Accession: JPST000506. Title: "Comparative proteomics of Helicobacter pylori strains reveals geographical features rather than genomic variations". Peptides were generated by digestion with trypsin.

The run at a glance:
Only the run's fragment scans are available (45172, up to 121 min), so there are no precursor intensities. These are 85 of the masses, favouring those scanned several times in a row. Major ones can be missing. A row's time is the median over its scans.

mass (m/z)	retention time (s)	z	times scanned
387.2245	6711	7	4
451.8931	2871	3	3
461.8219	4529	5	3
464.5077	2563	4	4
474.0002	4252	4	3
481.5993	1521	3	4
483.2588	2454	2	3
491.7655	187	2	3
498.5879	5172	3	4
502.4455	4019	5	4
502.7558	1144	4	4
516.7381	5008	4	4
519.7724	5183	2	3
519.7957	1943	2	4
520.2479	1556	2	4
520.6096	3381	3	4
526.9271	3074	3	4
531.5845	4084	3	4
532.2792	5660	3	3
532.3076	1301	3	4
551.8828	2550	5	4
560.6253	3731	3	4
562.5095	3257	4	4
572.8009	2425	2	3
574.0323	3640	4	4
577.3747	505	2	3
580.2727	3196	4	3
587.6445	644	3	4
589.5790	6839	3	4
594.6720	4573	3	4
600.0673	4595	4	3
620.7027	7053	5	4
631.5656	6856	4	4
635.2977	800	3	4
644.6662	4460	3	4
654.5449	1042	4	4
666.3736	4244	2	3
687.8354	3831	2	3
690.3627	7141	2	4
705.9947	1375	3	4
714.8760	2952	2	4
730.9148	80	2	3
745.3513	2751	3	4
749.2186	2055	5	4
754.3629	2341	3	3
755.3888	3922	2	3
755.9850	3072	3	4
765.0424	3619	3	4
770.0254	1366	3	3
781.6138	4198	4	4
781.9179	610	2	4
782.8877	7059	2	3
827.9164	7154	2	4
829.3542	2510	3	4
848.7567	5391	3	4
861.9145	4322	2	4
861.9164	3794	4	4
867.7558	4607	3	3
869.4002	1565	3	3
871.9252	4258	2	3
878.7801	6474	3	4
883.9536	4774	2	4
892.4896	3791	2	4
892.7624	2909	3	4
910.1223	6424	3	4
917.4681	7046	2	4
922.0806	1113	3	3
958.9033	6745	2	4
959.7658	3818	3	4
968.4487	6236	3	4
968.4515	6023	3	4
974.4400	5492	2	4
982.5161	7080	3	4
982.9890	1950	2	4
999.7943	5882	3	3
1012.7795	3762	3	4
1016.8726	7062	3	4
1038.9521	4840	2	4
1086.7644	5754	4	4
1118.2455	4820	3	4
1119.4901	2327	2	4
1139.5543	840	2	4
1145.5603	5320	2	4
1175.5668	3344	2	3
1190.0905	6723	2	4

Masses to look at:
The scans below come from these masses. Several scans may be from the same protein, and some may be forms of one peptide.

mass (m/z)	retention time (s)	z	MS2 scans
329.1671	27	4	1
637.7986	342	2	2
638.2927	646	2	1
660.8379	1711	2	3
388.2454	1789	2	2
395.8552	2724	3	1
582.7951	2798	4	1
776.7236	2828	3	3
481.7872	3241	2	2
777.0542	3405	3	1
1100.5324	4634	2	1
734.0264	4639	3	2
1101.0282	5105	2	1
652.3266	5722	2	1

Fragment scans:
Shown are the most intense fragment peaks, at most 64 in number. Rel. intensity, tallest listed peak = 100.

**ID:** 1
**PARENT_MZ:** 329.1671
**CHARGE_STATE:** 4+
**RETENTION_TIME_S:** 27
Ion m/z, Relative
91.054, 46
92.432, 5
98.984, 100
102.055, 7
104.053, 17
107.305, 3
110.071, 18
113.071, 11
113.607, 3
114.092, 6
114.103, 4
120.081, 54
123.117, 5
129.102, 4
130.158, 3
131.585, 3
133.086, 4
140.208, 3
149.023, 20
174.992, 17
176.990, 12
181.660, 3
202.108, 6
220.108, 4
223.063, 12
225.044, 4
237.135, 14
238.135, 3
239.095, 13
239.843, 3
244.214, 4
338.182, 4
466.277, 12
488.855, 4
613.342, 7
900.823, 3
Ranked matches: {"VHFEGMFYRK": "80%"}
From: Phosphoribosylamine--glycine ligase (purD, Q9ZK07), if the peptide is right
Identified fragments:
| m/z | ion |
|---|---|
| 102.055 | Imm-E |
| 104.053 | Imm-M |
| 110.071 | Imm-H |
| 120.081 | Imm-F |
| 129.102 | y1-H2O |
| 237.135 | b2 |
| 238.135 | b2 isotope |
| 466.277 | y3 |
| 613.342 | y4 |

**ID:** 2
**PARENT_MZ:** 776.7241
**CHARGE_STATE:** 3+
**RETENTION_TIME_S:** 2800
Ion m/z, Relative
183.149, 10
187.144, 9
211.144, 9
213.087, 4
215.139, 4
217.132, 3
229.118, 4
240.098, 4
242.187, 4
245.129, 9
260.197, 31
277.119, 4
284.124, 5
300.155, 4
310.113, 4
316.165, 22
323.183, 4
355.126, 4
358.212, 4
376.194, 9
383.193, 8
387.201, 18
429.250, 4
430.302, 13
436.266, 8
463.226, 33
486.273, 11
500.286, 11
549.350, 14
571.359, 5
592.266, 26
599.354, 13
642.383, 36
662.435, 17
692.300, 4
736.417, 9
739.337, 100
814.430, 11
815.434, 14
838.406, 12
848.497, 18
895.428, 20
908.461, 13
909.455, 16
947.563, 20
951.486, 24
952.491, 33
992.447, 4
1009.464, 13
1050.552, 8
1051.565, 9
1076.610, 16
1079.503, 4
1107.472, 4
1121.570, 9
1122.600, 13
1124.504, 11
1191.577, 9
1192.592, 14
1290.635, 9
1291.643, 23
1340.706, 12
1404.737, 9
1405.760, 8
Ranked matches: {"KGHLILGEVEQDNGVFESSGGR": "99%"}
From: Phosphoribosylamine--glycine ligase (purD, Q9ZK07)
Identified fragments:
| m/z | ion |
|---|---|
| 300.155 | int. LGE |
| 323.183 | b3 |
| 376.194 | y4 |
| 436.266 | b4 |
| 463.226 | y5 |
| 549.350 | b5 |
| 592.266 | y6 |
| 662.435 | b6 |
| 739.337 | y7 |
| 838.406 | y8 |
| 848.497 | b8 |
| 895.428 | y9 |
| 947.563 | b9 |
| 992.447 | y10-NH3 |
| 1009.464 | y10 |
| 1076.610 | b10 |
| 1107.472 | y11-NH3 |
| 1124.504 | y11 |
Probable co-eluting peptide: LPFAAVHGDPDAVIK (2+), giving b2 211.144, y2 260.197, b3 358.212, b4 429.250, y4 430.302, b5 500.286, b6 599.354, y6 642.383, b7 736.417, y8 814.430, b9 908.461, y9 951.486, y10 1050.552, b12 1191.577

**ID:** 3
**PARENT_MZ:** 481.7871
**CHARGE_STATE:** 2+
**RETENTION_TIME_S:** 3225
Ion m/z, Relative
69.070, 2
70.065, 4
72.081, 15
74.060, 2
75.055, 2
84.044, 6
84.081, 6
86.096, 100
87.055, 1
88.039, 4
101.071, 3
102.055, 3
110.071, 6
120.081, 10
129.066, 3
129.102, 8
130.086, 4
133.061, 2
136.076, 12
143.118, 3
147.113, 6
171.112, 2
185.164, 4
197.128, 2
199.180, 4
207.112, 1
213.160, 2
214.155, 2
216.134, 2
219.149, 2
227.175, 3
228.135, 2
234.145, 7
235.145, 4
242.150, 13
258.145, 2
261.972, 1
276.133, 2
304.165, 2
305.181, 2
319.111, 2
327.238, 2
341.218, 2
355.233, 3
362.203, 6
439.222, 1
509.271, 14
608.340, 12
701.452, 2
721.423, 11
Ranked matches: {"AGILVFGASK": "99%"}
From: Phosphoribosylamine--glycine ligase (purD, Q9ZK07)
Identified fragments:
| m/z | ion |
|---|---|
| 72.081 | Imm-V |
| 84.081 | Imm-K-NH3 |
| 86.096 | Imm-L/I |
| 101.071 | a2 |
| 120.081 | Imm-F |
| 129.066 | b2 |
| 129.102 | y1-H2O |
| 130.086 | y1-NH3 |
| 143.118 | int. GI-CO |
| 147.113 | y1 |
| 171.112 | int. GI |
| 185.164 | int. LV-CO |
| 199.180 | int. IL-CO |
| 213.160 | int. LV |
| 214.155 | a3 |
| 216.134 | y2-H2O |
| 227.175 | int. IL |
| 234.145 | y2 |
| 242.150 | b3 |
| 276.133 | int. FGA |
| 304.165 | int. VFG |
| 305.181 | y3 |
| 327.238 | a4 |
| 355.233 | b4 |
| 362.203 | y4 |
| 509.271 | y5 |
| 608.340 | y6 |
| 721.423 | y7 |

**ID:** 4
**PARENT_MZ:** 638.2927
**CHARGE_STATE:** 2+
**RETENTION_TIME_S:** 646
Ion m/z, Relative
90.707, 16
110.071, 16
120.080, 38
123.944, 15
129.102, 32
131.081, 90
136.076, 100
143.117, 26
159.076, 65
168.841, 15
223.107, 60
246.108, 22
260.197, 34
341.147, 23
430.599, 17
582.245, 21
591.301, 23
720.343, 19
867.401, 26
Ranked matches: {"SASYFETN[Deamidated]DLK": "95%"}
From: Phosphoribosylamine--glycine ligase (purD, Q9ZK07)
Identified fragments:
| m/z | ion |
|---|---|
| 120.080 | Imm-F |
| 129.102 | y1-H2O |
| 131.081 | a2 |
| 136.076 | Imm-Y |
| 159.076 | b2 |
| 246.108 | b3 |
| 260.197 | y2 |
| 591.301 | y5 |
| 720.343 | y6 |
| 867.401 | y7 |

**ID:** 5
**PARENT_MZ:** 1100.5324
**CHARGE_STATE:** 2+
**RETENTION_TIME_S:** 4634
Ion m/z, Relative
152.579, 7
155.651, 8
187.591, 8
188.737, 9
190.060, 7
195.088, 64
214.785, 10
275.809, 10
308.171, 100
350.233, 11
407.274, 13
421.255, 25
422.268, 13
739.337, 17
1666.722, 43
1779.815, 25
Against scan 2, this peptide measures about 128.10 Da lighter. Shared peaks include that scan's y7. Moved by the same mass: scan 2's b3 to 195.088 (b2 here), b4 to 308.171 (b3 here), b5 to 421.255 (b4 here).
Ranked matches: {"GHLILGEVEQDNGVFESSGGR": "90%"}
From: Phosphoribosylamine--glycine ligase (purD, Q9ZK07)
Identified fragments:
| m/z | ion |
|---|---|
| 195.088 | b2 |
| 308.171 | b3 |
| 421.255 | b4 |
| 739.337 | y7 |
| 1666.722 | y16 |
| 1779.815 | y17 |

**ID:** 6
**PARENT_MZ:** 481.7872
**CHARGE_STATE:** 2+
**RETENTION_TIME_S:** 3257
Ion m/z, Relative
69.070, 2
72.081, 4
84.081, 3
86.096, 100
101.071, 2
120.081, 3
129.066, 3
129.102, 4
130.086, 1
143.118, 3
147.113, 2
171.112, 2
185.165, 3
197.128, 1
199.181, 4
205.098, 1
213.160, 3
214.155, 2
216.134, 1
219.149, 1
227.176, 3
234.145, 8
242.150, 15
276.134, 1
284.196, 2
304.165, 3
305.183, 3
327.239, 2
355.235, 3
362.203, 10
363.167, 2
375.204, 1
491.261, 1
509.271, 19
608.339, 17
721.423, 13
Same precursor as scan 3. The peaks in common include that scan's b4, y1, y2, y3, y4, y5, y6 and y7.
Ranked matches: {"AGILVFGASK": "99%"}
From: Phosphoribosylamine--glycine ligase (purD, Q9ZK07)
Identified fragments:
| m/z | ion |
|---|---|
| 72.081 | Imm-V |
| 84.081 | Imm-K-NH3 |
| 86.096 | Imm-L/I |
| 101.071 | a2 |
| 120.081 | Imm-F |
| 129.066 | b2 |
| 129.102 | y1-H2O |
| 130.086 | y1-NH3 |
| 143.118 | int. GI-CO |
| 147.113 | y1 |
| 171.112 | int. GI |
| 185.165 | int. LV-CO |
| 199.181 | int. IL-CO |
| 205.098 | int. FG |
| 213.160 | int. LV |
| 214.155 | a3 |
| 216.134 | y2-H2O |
| 227.176 | int. IL |
| 234.145 | y2 |
| 242.150 | b3 |
| 276.134 | int. FGA |
| 284.196 | int. GIL |
| 304.165 | int. VFG |
| 305.183 | y3 |
| 327.239 | a4 |
| 355.235 | b4 |
| 362.203 | y4 |
| 363.167 | int. FGAS |
| 375.204 | int. VFGA |
| 491.261 | y5-H2O |
| 509.271 | y5 |
| 608.339 | y6 |
| 721.423 | y7 |

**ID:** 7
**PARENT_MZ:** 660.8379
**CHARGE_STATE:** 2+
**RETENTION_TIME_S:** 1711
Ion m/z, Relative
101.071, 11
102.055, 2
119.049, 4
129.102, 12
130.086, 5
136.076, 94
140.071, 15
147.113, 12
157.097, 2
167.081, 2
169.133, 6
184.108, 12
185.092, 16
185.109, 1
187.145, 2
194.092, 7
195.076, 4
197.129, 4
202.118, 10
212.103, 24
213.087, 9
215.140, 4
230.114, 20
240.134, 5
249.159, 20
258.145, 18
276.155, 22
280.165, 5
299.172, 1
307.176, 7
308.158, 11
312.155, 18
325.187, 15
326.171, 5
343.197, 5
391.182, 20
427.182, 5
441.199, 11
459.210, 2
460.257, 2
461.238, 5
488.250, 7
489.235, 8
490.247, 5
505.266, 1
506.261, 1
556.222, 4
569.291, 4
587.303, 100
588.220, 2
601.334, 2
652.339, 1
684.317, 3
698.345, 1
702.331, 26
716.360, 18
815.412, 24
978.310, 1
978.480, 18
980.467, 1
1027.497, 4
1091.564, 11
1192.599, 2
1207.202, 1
Ranked matches: {"QTLYIDPVDEK": "99%"}
From: Phosphoribosylamine--glycine ligase (purD, Q9ZK07)
Identified fragments:
| m/z | ion |
|---|---|
| 101.071 | a1 |
| 102.055 | Imm-E |
| 129.102 | y1-H2O |
| 130.086 | y1-NH3 |
| 136.076 | Imm-Y |
| 147.113 | y1 |
| 169.133 | int. PV-CO |
| 187.145 | int. TL-CO |
| 197.129 | int. PV |
| 202.118 | a2 |
| 212.103 | b2-H2O |
| 213.087 | b2-NH3 |
| 215.140 | int. TL |
| 230.114 | b2 |
| 258.145 | y2-H2O |
| 276.155 | y2 |
| 312.155 | int. DPV |
| 325.187 | b3-H2O |
| 326.171 | b3-NH3 |
| 343.197 | b3 |
| 391.182 | y3 |
| 427.182 | int. DPVD |
| 441.199 | int. PVDE |
| 488.250 | b4-H2O |
| 489.235 | b4-NH3 |
| 490.247 | y4 |
| 505.266 | int. LYID |
| 506.261 | b4 |
| 569.291 | y5-H2O |
| 587.303 | y5 |
| 601.334 | b5-H2O |
| 684.317 | y6-H2O |
| 702.331 | y6 |
| 716.360 | b6-H2O |
| 815.412 | y7 |
| 978.480 | y8 |
| 1091.564 | y9 |
| 1192.599 | y10 |

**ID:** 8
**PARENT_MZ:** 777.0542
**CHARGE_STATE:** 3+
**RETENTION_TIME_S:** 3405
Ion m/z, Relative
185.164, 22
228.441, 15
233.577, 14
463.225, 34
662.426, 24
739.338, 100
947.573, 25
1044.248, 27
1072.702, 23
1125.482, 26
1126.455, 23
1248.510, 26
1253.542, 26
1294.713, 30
Against scan 2, this peptide measures about 0.99 Da heavier. Shared peaks include scan 2's b6, b9, y5 and y7. Shifted by that mass: scan 2's y11 to 1125.482.
Ranked matches: {"KGHLILGEVEQDN[Deamidated]GVFESSGGR": "80%"}
From: Phosphoribosylamine--glycine ligase (purD, Q9ZK07), if the peptide is right
Identified fragments:
| m/z | ion |
|---|---|
| 463.225 | y5 |
| 662.426 | b6 |
| 739.338 | y7 |
| 947.573 | b9 |
| 1125.482 | y11 |
| 1253.542 | y12 |

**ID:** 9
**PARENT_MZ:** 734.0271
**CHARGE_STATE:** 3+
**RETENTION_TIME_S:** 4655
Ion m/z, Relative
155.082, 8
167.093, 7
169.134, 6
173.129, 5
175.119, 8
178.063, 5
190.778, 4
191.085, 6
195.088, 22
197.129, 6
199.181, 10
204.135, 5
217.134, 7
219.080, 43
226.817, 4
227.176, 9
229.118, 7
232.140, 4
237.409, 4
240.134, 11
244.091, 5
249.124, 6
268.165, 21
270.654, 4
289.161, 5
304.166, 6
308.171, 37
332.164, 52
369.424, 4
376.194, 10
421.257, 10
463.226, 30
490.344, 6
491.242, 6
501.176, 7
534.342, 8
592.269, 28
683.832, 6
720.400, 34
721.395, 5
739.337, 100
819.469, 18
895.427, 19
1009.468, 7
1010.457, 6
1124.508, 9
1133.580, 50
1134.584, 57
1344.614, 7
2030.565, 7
The same neutral mass as scan 5, in a different charge state and at about the same time. Shared peaks include that scan's b2, b3, b4 and y7.
Ranked matches: {"GHLILGEVEQDNGVFESSGGR": "99%"}
From: Phosphoribosylamine--glycine ligase (purD, Q9ZK07)
Identified fragments:
| m/z | ion |
|---|---|
| 167.093 | a2 |
| 175.119 | y1 |
| 195.088 | b2 |
| 199.181 | int. LI-CO |
| 227.176 | int. LI |
| 229.118 | int. EV |
| 232.140 | y2 |
| 244.091 | int. QD |
| 289.161 | y3 |
| 304.166 | int. GVF |
| 308.171 | b3 |
| 376.194 | y4 |
| 421.257 | b4 |
| 463.226 | y5 |
| 534.342 | b5 |
| 592.269 | y6 |
| 720.400 | b7 |
| 739.337 | y7 |
| 819.469 | b8 |
| 895.427 | y9 |
| 1009.468 | y10 |
| 1124.508 | y11 |

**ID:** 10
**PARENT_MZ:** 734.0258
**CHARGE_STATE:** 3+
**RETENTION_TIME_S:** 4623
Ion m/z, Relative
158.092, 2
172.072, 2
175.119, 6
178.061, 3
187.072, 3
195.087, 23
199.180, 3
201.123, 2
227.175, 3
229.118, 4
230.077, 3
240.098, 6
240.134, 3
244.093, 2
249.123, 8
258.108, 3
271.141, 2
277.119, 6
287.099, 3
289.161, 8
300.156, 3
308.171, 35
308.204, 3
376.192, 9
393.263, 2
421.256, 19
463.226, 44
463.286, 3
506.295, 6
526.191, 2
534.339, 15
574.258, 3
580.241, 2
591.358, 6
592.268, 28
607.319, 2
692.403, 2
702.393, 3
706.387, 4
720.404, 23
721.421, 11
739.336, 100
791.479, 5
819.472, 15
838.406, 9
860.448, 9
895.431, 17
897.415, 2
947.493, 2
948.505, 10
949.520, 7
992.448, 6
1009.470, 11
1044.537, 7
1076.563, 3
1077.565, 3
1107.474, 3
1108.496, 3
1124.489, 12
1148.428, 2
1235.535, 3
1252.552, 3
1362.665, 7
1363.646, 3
Same precursor as scan 9. Shared peaks include that scan's y3, y4, y5, y6, y7, y9, y10 and y11.
Ranked matches: {"GHLILGEVEQDNGVFESSGGR": "99%"}
From: Phosphoribosylamine--glycine ligase (purD, Q9ZK07)
Identified fragments:
| m/z | ion |
|---|---|
| 158.092 | y1-NH3 |
| 172.072 | int. NG |
| 175.119 | y1 |
| 187.072 | int. GE |
| 195.087 | b2 |
| 199.180 | int. LI-CO |
| 201.123 | int. EV-CO |
| 227.175 | int. LI |
| 229.118 | int. EV |
| 230.077 | int. DN |
| 240.098 | int. EQ-H2O |
| 244.093 | int. QD |
| 249.123 | int. FE-CO |
| 258.108 | int. EQ |
| 271.141 | int. NGV |
| 277.119 | int. FE |
| 287.099 | int. DNG |
| 289.161 | y3 |
| 300.156 | int. LGE |
| 308.171 | b3 |
| 376.192 | y4 |
| 393.263 | a4 |
| 421.256 | b4 |
| 463.226 | y5 |
| 534.339 | b5 |
| 574.258 | y6-H2O |
| 591.358 | b6 |
| 592.268 | y6 |
| 692.403 | a7 |
| 702.393 | b7-H2O |
| 720.404 | b7 |
| 739.336 | y7 |
| 791.479 | a8 |
| 819.472 | b8 |
| 838.406 | y8 |
| 895.431 | y9 |
| 948.505 | b9 |
| 992.448 | y10-NH3 |
| 1009.470 | y10 |
| 1076.563 | b10 |
| 1077.565 | b10 isotope |
| 1107.474 | y11-NH3 |
| 1124.489 | y11 |
| 1235.535 | y12-NH3 |
| 1252.552 | y12 |
| 1362.665 | b13 |

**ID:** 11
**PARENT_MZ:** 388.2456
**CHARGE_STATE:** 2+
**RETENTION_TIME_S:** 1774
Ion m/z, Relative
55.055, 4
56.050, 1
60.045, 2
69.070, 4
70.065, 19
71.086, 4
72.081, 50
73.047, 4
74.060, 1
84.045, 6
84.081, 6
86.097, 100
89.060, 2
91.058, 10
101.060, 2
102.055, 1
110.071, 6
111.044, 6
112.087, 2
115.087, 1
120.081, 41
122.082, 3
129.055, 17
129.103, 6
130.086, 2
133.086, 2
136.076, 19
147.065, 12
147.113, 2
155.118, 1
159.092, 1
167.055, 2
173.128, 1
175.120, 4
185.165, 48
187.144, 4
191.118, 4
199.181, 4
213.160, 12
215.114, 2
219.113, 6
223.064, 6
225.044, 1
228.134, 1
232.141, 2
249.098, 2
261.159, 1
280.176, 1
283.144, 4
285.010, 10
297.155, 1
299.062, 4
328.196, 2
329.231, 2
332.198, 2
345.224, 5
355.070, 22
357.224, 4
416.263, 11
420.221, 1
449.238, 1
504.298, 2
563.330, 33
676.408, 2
Ranked matches: {"VIFAIGR": "99%"}
From: Phosphoribosylamine--glycine ligase (purD, Q9ZK07)
Identified fragments:
| m/z | ion |
|---|---|
| 72.081 | Imm-V |
| 86.097 | Imm-L/I |
| 112.087 | Imm-R-NH3 |
| 120.081 | Imm-F |
| 175.120 | y1 |
| 185.165 | a2 |
| 191.118 | int. FA-CO |
| 213.160 | b2 |
| 215.114 | y2-NH3 |
| 219.113 | int. FA |
| 232.141 | y2 |
| 261.159 | int. IF |
| 328.196 | y3-NH3 |
| 332.198 | int. IFA |
| 345.224 | y3 |
| 416.263 | y4 |
| 563.330 | y5 |
| 676.408 | y6 |

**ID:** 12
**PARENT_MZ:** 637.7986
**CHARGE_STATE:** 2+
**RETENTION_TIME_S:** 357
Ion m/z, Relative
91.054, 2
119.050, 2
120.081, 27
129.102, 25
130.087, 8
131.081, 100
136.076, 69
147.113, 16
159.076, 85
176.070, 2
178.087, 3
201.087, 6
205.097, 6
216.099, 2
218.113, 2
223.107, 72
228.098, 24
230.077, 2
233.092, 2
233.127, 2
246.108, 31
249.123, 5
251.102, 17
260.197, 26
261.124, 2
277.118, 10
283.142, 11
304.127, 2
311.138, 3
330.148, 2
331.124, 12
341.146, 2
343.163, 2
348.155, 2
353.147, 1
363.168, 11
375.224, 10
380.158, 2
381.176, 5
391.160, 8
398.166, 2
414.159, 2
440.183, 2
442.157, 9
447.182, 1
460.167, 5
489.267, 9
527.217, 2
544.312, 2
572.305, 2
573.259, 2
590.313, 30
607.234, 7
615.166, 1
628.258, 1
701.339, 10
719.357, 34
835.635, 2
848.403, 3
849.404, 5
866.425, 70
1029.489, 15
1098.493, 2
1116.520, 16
Compared with scan 4, this peptide measures about 0.99 Da lighter. Recurring here: that scan's b2, b3 and y2. Shifted by that mass: that scan's y5 to 590.313, y6 to 719.357, y7 to 866.425.
Ranked matches: {"SASYFETNDLK": "99%"}
From: Phosphoribosylamine--glycine ligase (purD, Q9ZK07)
Identified fragments:
| m/z | ion |
|---|---|
| 120.081 | Imm-F |
| 129.102 | y1-H2O |
| 130.087 | y1-NH3 |
| 131.081 | a2 |
| 136.076 | Imm-Y |
| 147.113 | y1 |
| 159.076 | b2 |
| 216.099 | int. TN |
| 218.113 | a3 |
| 223.107 | int. SY-CO |
| 228.098 | b3-H2O |
| 230.077 | int. ND |
| 233.092 | int. SY-H2O |
| 246.108 | b3 |
| 249.123 | int. FE-CO |
| 251.102 | int. SY |
| 260.197 | y2 |
| 277.118 | int. FE |
| 283.142 | int. YF-CO |
| 311.138 | int. YF |
| 331.124 | int. TND |
| 343.163 | int. NDL |
| 375.224 | y3 |
| 391.160 | b4-H2O |
| 440.183 | int. YFE |
| 460.167 | int. ETND |
| 489.267 | y4 |
| 527.217 | int. SYFE |
| 572.305 | y5-H2O |
| 590.313 | y5 |
| 719.357 | y6 |
| 849.404 | y7-NH3 |
| 866.425 | y7 |
| 1029.489 | y8 |
| 1116.520 | y9 |

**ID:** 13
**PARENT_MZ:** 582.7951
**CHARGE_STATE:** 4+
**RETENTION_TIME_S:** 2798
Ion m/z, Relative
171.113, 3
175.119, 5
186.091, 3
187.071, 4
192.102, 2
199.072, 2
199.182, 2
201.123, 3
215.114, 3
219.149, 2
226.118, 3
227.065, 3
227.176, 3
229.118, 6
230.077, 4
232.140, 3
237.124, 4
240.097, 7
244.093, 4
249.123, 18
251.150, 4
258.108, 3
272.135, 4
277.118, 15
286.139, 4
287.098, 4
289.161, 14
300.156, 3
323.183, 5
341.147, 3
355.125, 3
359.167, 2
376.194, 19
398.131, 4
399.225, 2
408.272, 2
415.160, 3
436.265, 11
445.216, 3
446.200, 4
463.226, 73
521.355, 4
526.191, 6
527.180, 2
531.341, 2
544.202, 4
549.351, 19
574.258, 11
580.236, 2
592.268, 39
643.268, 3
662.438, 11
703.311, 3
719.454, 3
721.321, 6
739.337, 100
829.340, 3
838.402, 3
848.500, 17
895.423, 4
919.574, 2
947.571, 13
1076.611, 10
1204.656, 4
The same neutral mass as scan 2, at another charge and at about the same time. Shared peaks include that scan's b9, b10, y4, y5, y6, y7, y8 and y9.
Ranked matches: {"KGHLILGEVEQDNGVFESSGGR": "99%"}
From: Phosphoribosylamine--glycine ligase (purD, Q9ZK07)
Identified fragments:
| m/z | ion |
|---|---|
| 171.113 | int. LG |
| 175.119 | y1 |
| 187.071 | int. GE |
| 199.182 | int. LI-CO |
| 201.123 | int. EV-CO |
| 215.114 | y2-NH3 |
| 227.176 | int. LI |
| 229.118 | int. EV |
| 230.077 | int. DN |
| 232.140 | y2 |
| 240.097 | int. EQ-H2O |
| 244.093 | int. QD |
| 249.123 | int. FE-CO |
| 251.150 | int. HL |
| 258.108 | int. EQ |
| 272.135 | y3-NH3 |
| 277.118 | int. FE |
| 286.139 | int. GEV |
| 287.098 | int. DNG |
| 289.161 | y3 |
| 300.156 | int. LGE |
| 323.183 | b3 |
| 359.167 | y4-NH3 |
| 376.194 | y4 |
| 399.225 | int. LGEV |
| 408.272 | a4 |
| 415.160 | int. QDNG |
| 436.265 | b4 |
| 445.216 | y5-H2O |
| 446.200 | y5-NH3 |
| 463.226 | y5 |
| 521.355 | a5 |
| 531.341 | b5-H2O |
| 549.351 | b5 |
| 574.258 | y6-H2O |
| 592.268 | y6 |
| 662.438 | b6 |
| 719.454 | b7 |
| 721.321 | y7-H2O |
| 739.337 | y7 |
| 838.402 | y8 |
| 848.500 | b8 |
| 895.423 | y9 |
| 919.574 | a9 |
| 947.571 | b9 |
| 1076.611 | b10 |
| 1204.656 | b11 |

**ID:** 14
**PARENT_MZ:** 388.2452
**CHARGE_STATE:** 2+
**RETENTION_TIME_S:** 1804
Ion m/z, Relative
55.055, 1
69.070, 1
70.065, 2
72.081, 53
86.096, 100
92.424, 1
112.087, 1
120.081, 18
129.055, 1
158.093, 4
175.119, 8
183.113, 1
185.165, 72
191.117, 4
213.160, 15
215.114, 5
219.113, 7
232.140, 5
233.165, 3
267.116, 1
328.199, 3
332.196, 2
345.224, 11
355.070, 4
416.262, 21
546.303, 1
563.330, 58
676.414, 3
The same precursor as scan 11. The peaks in common include that scan's b2, y1, y2, y3, y4, y5 and y6.
Ranked matches: {"VIFAIGR": "99%"}
From: Phosphoribosylamine--glycine ligase (purD, Q9ZK07)
Identified fragments:
| m/z | ion |
|---|---|
| 72.081 | Imm-V |
| 86.096 | Imm-L/I |
| 112.087 | Imm-R-NH3 |
| 120.081 | Imm-F |
| 158.093 | y1-NH3 |
| 175.119 | y1 |
| 185.165 | a2 |
| 191.117 | int. FA-CO |
| 213.160 | b2 |
| 215.114 | y2-NH3 |
| 219.113 | int. FA |
| 232.140 | y2 |
| 328.199 | y3-NH3 |
| 332.196 | int. IFA |
| 345.224 | y3 |
| 416.262 | y4 |
| 546.303 | y5-NH3 |
| 563.330 | y5 |
| 676.414 | y6 |

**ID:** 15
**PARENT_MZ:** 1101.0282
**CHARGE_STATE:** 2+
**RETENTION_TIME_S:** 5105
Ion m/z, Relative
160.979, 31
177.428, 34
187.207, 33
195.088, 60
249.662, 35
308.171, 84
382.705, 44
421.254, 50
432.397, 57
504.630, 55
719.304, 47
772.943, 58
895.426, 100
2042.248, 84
Relative to scan 9, this peptide measures about 0.98 Da heavier. The peaks in common include scan 9's b2, b3, b4 and y9.
Ranked matches: {"GHLILGEVEQDN[Deamidated]GVFESSGGR": "60%"}
From: Phosphoribosylamine--glycine ligase (purD, Q9ZK07), if the peptide is right
Identified fragments:
| m/z | ion |
|---|---|
| 195.088 | b2 |
| 308.171 | b3 |
| 421.254 | b4 |
| 895.426 | y9 |

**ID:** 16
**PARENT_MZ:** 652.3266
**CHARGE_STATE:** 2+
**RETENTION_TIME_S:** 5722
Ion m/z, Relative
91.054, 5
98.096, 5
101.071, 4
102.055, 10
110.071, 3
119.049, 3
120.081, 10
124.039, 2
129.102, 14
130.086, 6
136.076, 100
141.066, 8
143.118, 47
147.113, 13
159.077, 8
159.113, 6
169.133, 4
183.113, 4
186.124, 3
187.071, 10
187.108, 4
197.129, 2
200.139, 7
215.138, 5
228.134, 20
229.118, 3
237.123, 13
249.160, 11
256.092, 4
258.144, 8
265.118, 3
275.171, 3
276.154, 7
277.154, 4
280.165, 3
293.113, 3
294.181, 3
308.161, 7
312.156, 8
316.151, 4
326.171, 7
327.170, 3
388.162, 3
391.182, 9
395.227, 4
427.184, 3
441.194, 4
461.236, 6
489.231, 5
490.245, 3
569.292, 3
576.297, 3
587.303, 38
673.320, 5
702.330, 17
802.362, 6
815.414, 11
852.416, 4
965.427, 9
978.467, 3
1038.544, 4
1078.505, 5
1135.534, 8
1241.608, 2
Relative to scan 7, this peptide measures about 17.02 Da lighter. Shared peaks include scan 7's y1, y2, y3, y5, y6 and y7. Moved by the same mass: that scan's b3 to 326.171, b4 to 489.231.
Ranked matches: {"[Gln->pyro-Glu]-QTLYIDPVDEK": "99%"}
From: Phosphoribosylamine--glycine ligase (purD, Q9ZK07)
Identified fragments:
| m/z | ion |
|---|---|
| 101.071 | Imm-Q |
| 102.055 | Imm-E |
| 129.102 | y1-H2O |
| 130.086 | y1-NH3 |
| 136.076 | Imm-Y |
| 147.113 | y1 |
| 169.133 | int. PV-CO |
| 197.129 | int. PV |
| 215.138 | int. TL |
| 229.118 | int. ID |
| 249.160 | int. LY-CO |
| 258.144 | y2-H2O |
| 276.154 | y2 |
| 277.154 | int. LY |
| 308.161 | b3-H2O |
| 312.156 | int. DPV |
| 326.171 | b3 |
| 391.182 | y3 |
| 427.184 | int. DPVD |
| 441.194 | int. PVDE |
| 461.236 | a4 |
| 489.231 | b4 |
| 569.292 | y5-H2O |
| 587.303 | y5 |
| 702.330 | y6 |
| 815.414 | y7 |

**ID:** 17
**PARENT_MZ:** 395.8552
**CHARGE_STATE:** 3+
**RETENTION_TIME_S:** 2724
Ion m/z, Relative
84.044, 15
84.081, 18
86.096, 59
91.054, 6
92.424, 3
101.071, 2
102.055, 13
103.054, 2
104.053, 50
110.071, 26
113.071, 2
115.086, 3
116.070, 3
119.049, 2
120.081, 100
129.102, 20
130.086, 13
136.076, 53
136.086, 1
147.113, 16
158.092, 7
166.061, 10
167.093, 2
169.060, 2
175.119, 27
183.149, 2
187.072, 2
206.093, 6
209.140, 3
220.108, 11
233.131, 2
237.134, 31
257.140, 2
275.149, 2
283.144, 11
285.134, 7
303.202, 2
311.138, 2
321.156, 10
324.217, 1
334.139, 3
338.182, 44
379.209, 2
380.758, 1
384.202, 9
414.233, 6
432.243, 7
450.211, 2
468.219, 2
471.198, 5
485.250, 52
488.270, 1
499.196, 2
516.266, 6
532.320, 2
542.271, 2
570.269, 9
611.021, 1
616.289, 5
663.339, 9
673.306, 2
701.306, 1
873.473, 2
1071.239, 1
Ranked matches: {"VHFEGMFYR": "99%"}
From: Phosphoribosylamine--glycine ligase (purD, Q9ZK07)
Identified fragments:
| m/z | ion |
|---|---|
| 84.044 | Imm-E-H2O |
| 102.055 | Imm-E |
| 104.053 | Imm-M |
| 110.071 | Imm-H |
| 120.081 | Imm-F |
| 136.076 | Imm-Y |
| 158.092 | y1-NH3 |
| 169.060 | int. EG-H2O |
| 175.119 | y1 |
| 187.072 | int. EG |
| 209.140 | a2 |
| 237.134 | b2 |
| 257.140 | int. HF-CO |
| 283.144 | int. FY-CO |
| 285.134 | int. HF |
| 311.138 | int. FY |
| 321.156 | y2-NH3 |
| 334.139 | int. FEG |
| 338.182 | y2 |
| 384.202 | b3 |
| 468.219 | y3-NH3 |
| 471.198 | int. HFEG |
| 485.250 | y3 |
| 542.271 | a5 |
| 570.269 | b5 |
| 616.289 | y4 |
| 673.306 | y5 |
| 701.306 | b6 |

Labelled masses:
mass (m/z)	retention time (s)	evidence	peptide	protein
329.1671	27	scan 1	VHFEGMFYRK (uncertain)	purD, if the peptide is right
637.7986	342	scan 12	SASYFETNDLK	purD
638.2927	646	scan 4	SASYFETN[Deamidated]DLK	purD
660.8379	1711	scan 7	QTLYIDPVDEK	purD
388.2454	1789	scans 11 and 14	VIFAIGR	purD
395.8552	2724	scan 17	VHFEGMFYR	purD
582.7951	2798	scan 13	KGHLILGEVEQDNGVFESSGGR	purD
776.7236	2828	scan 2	KGHLILGEVEQDNGVFESSGGR	purD
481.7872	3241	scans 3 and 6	AGILVFGASK	purD
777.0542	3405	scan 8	KGHLILGEVEQDN[Deamidated]GVFESSGGR (uncertain)	purD, if the peptide is right
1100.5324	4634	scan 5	GHLILGEVEQDNGVFESSGGR	purD
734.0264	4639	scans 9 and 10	GHLILGEVEQDNGVFESSGGR	purD
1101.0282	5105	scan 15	GHLILGEVEQDN[Deamidated]GVFESSGGR (uncertain)	purD, if the peptide is right
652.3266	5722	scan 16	[Gln->pyro-Glu]-QTLYIDPVDEK	purD

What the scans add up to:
- Scans 2, 3, 4, 5, 6, 7, 9, 10, 11, 12, 13, 14, 16 and 17: 7 peptides of Phosphoribosylamine--glycine ligase (purD, Q9ZK07). These scans cover residues 89-98, 121-131, 345-384 and 402-410 of its 424 residues. Scans 1, 8 and 15 may belong here too.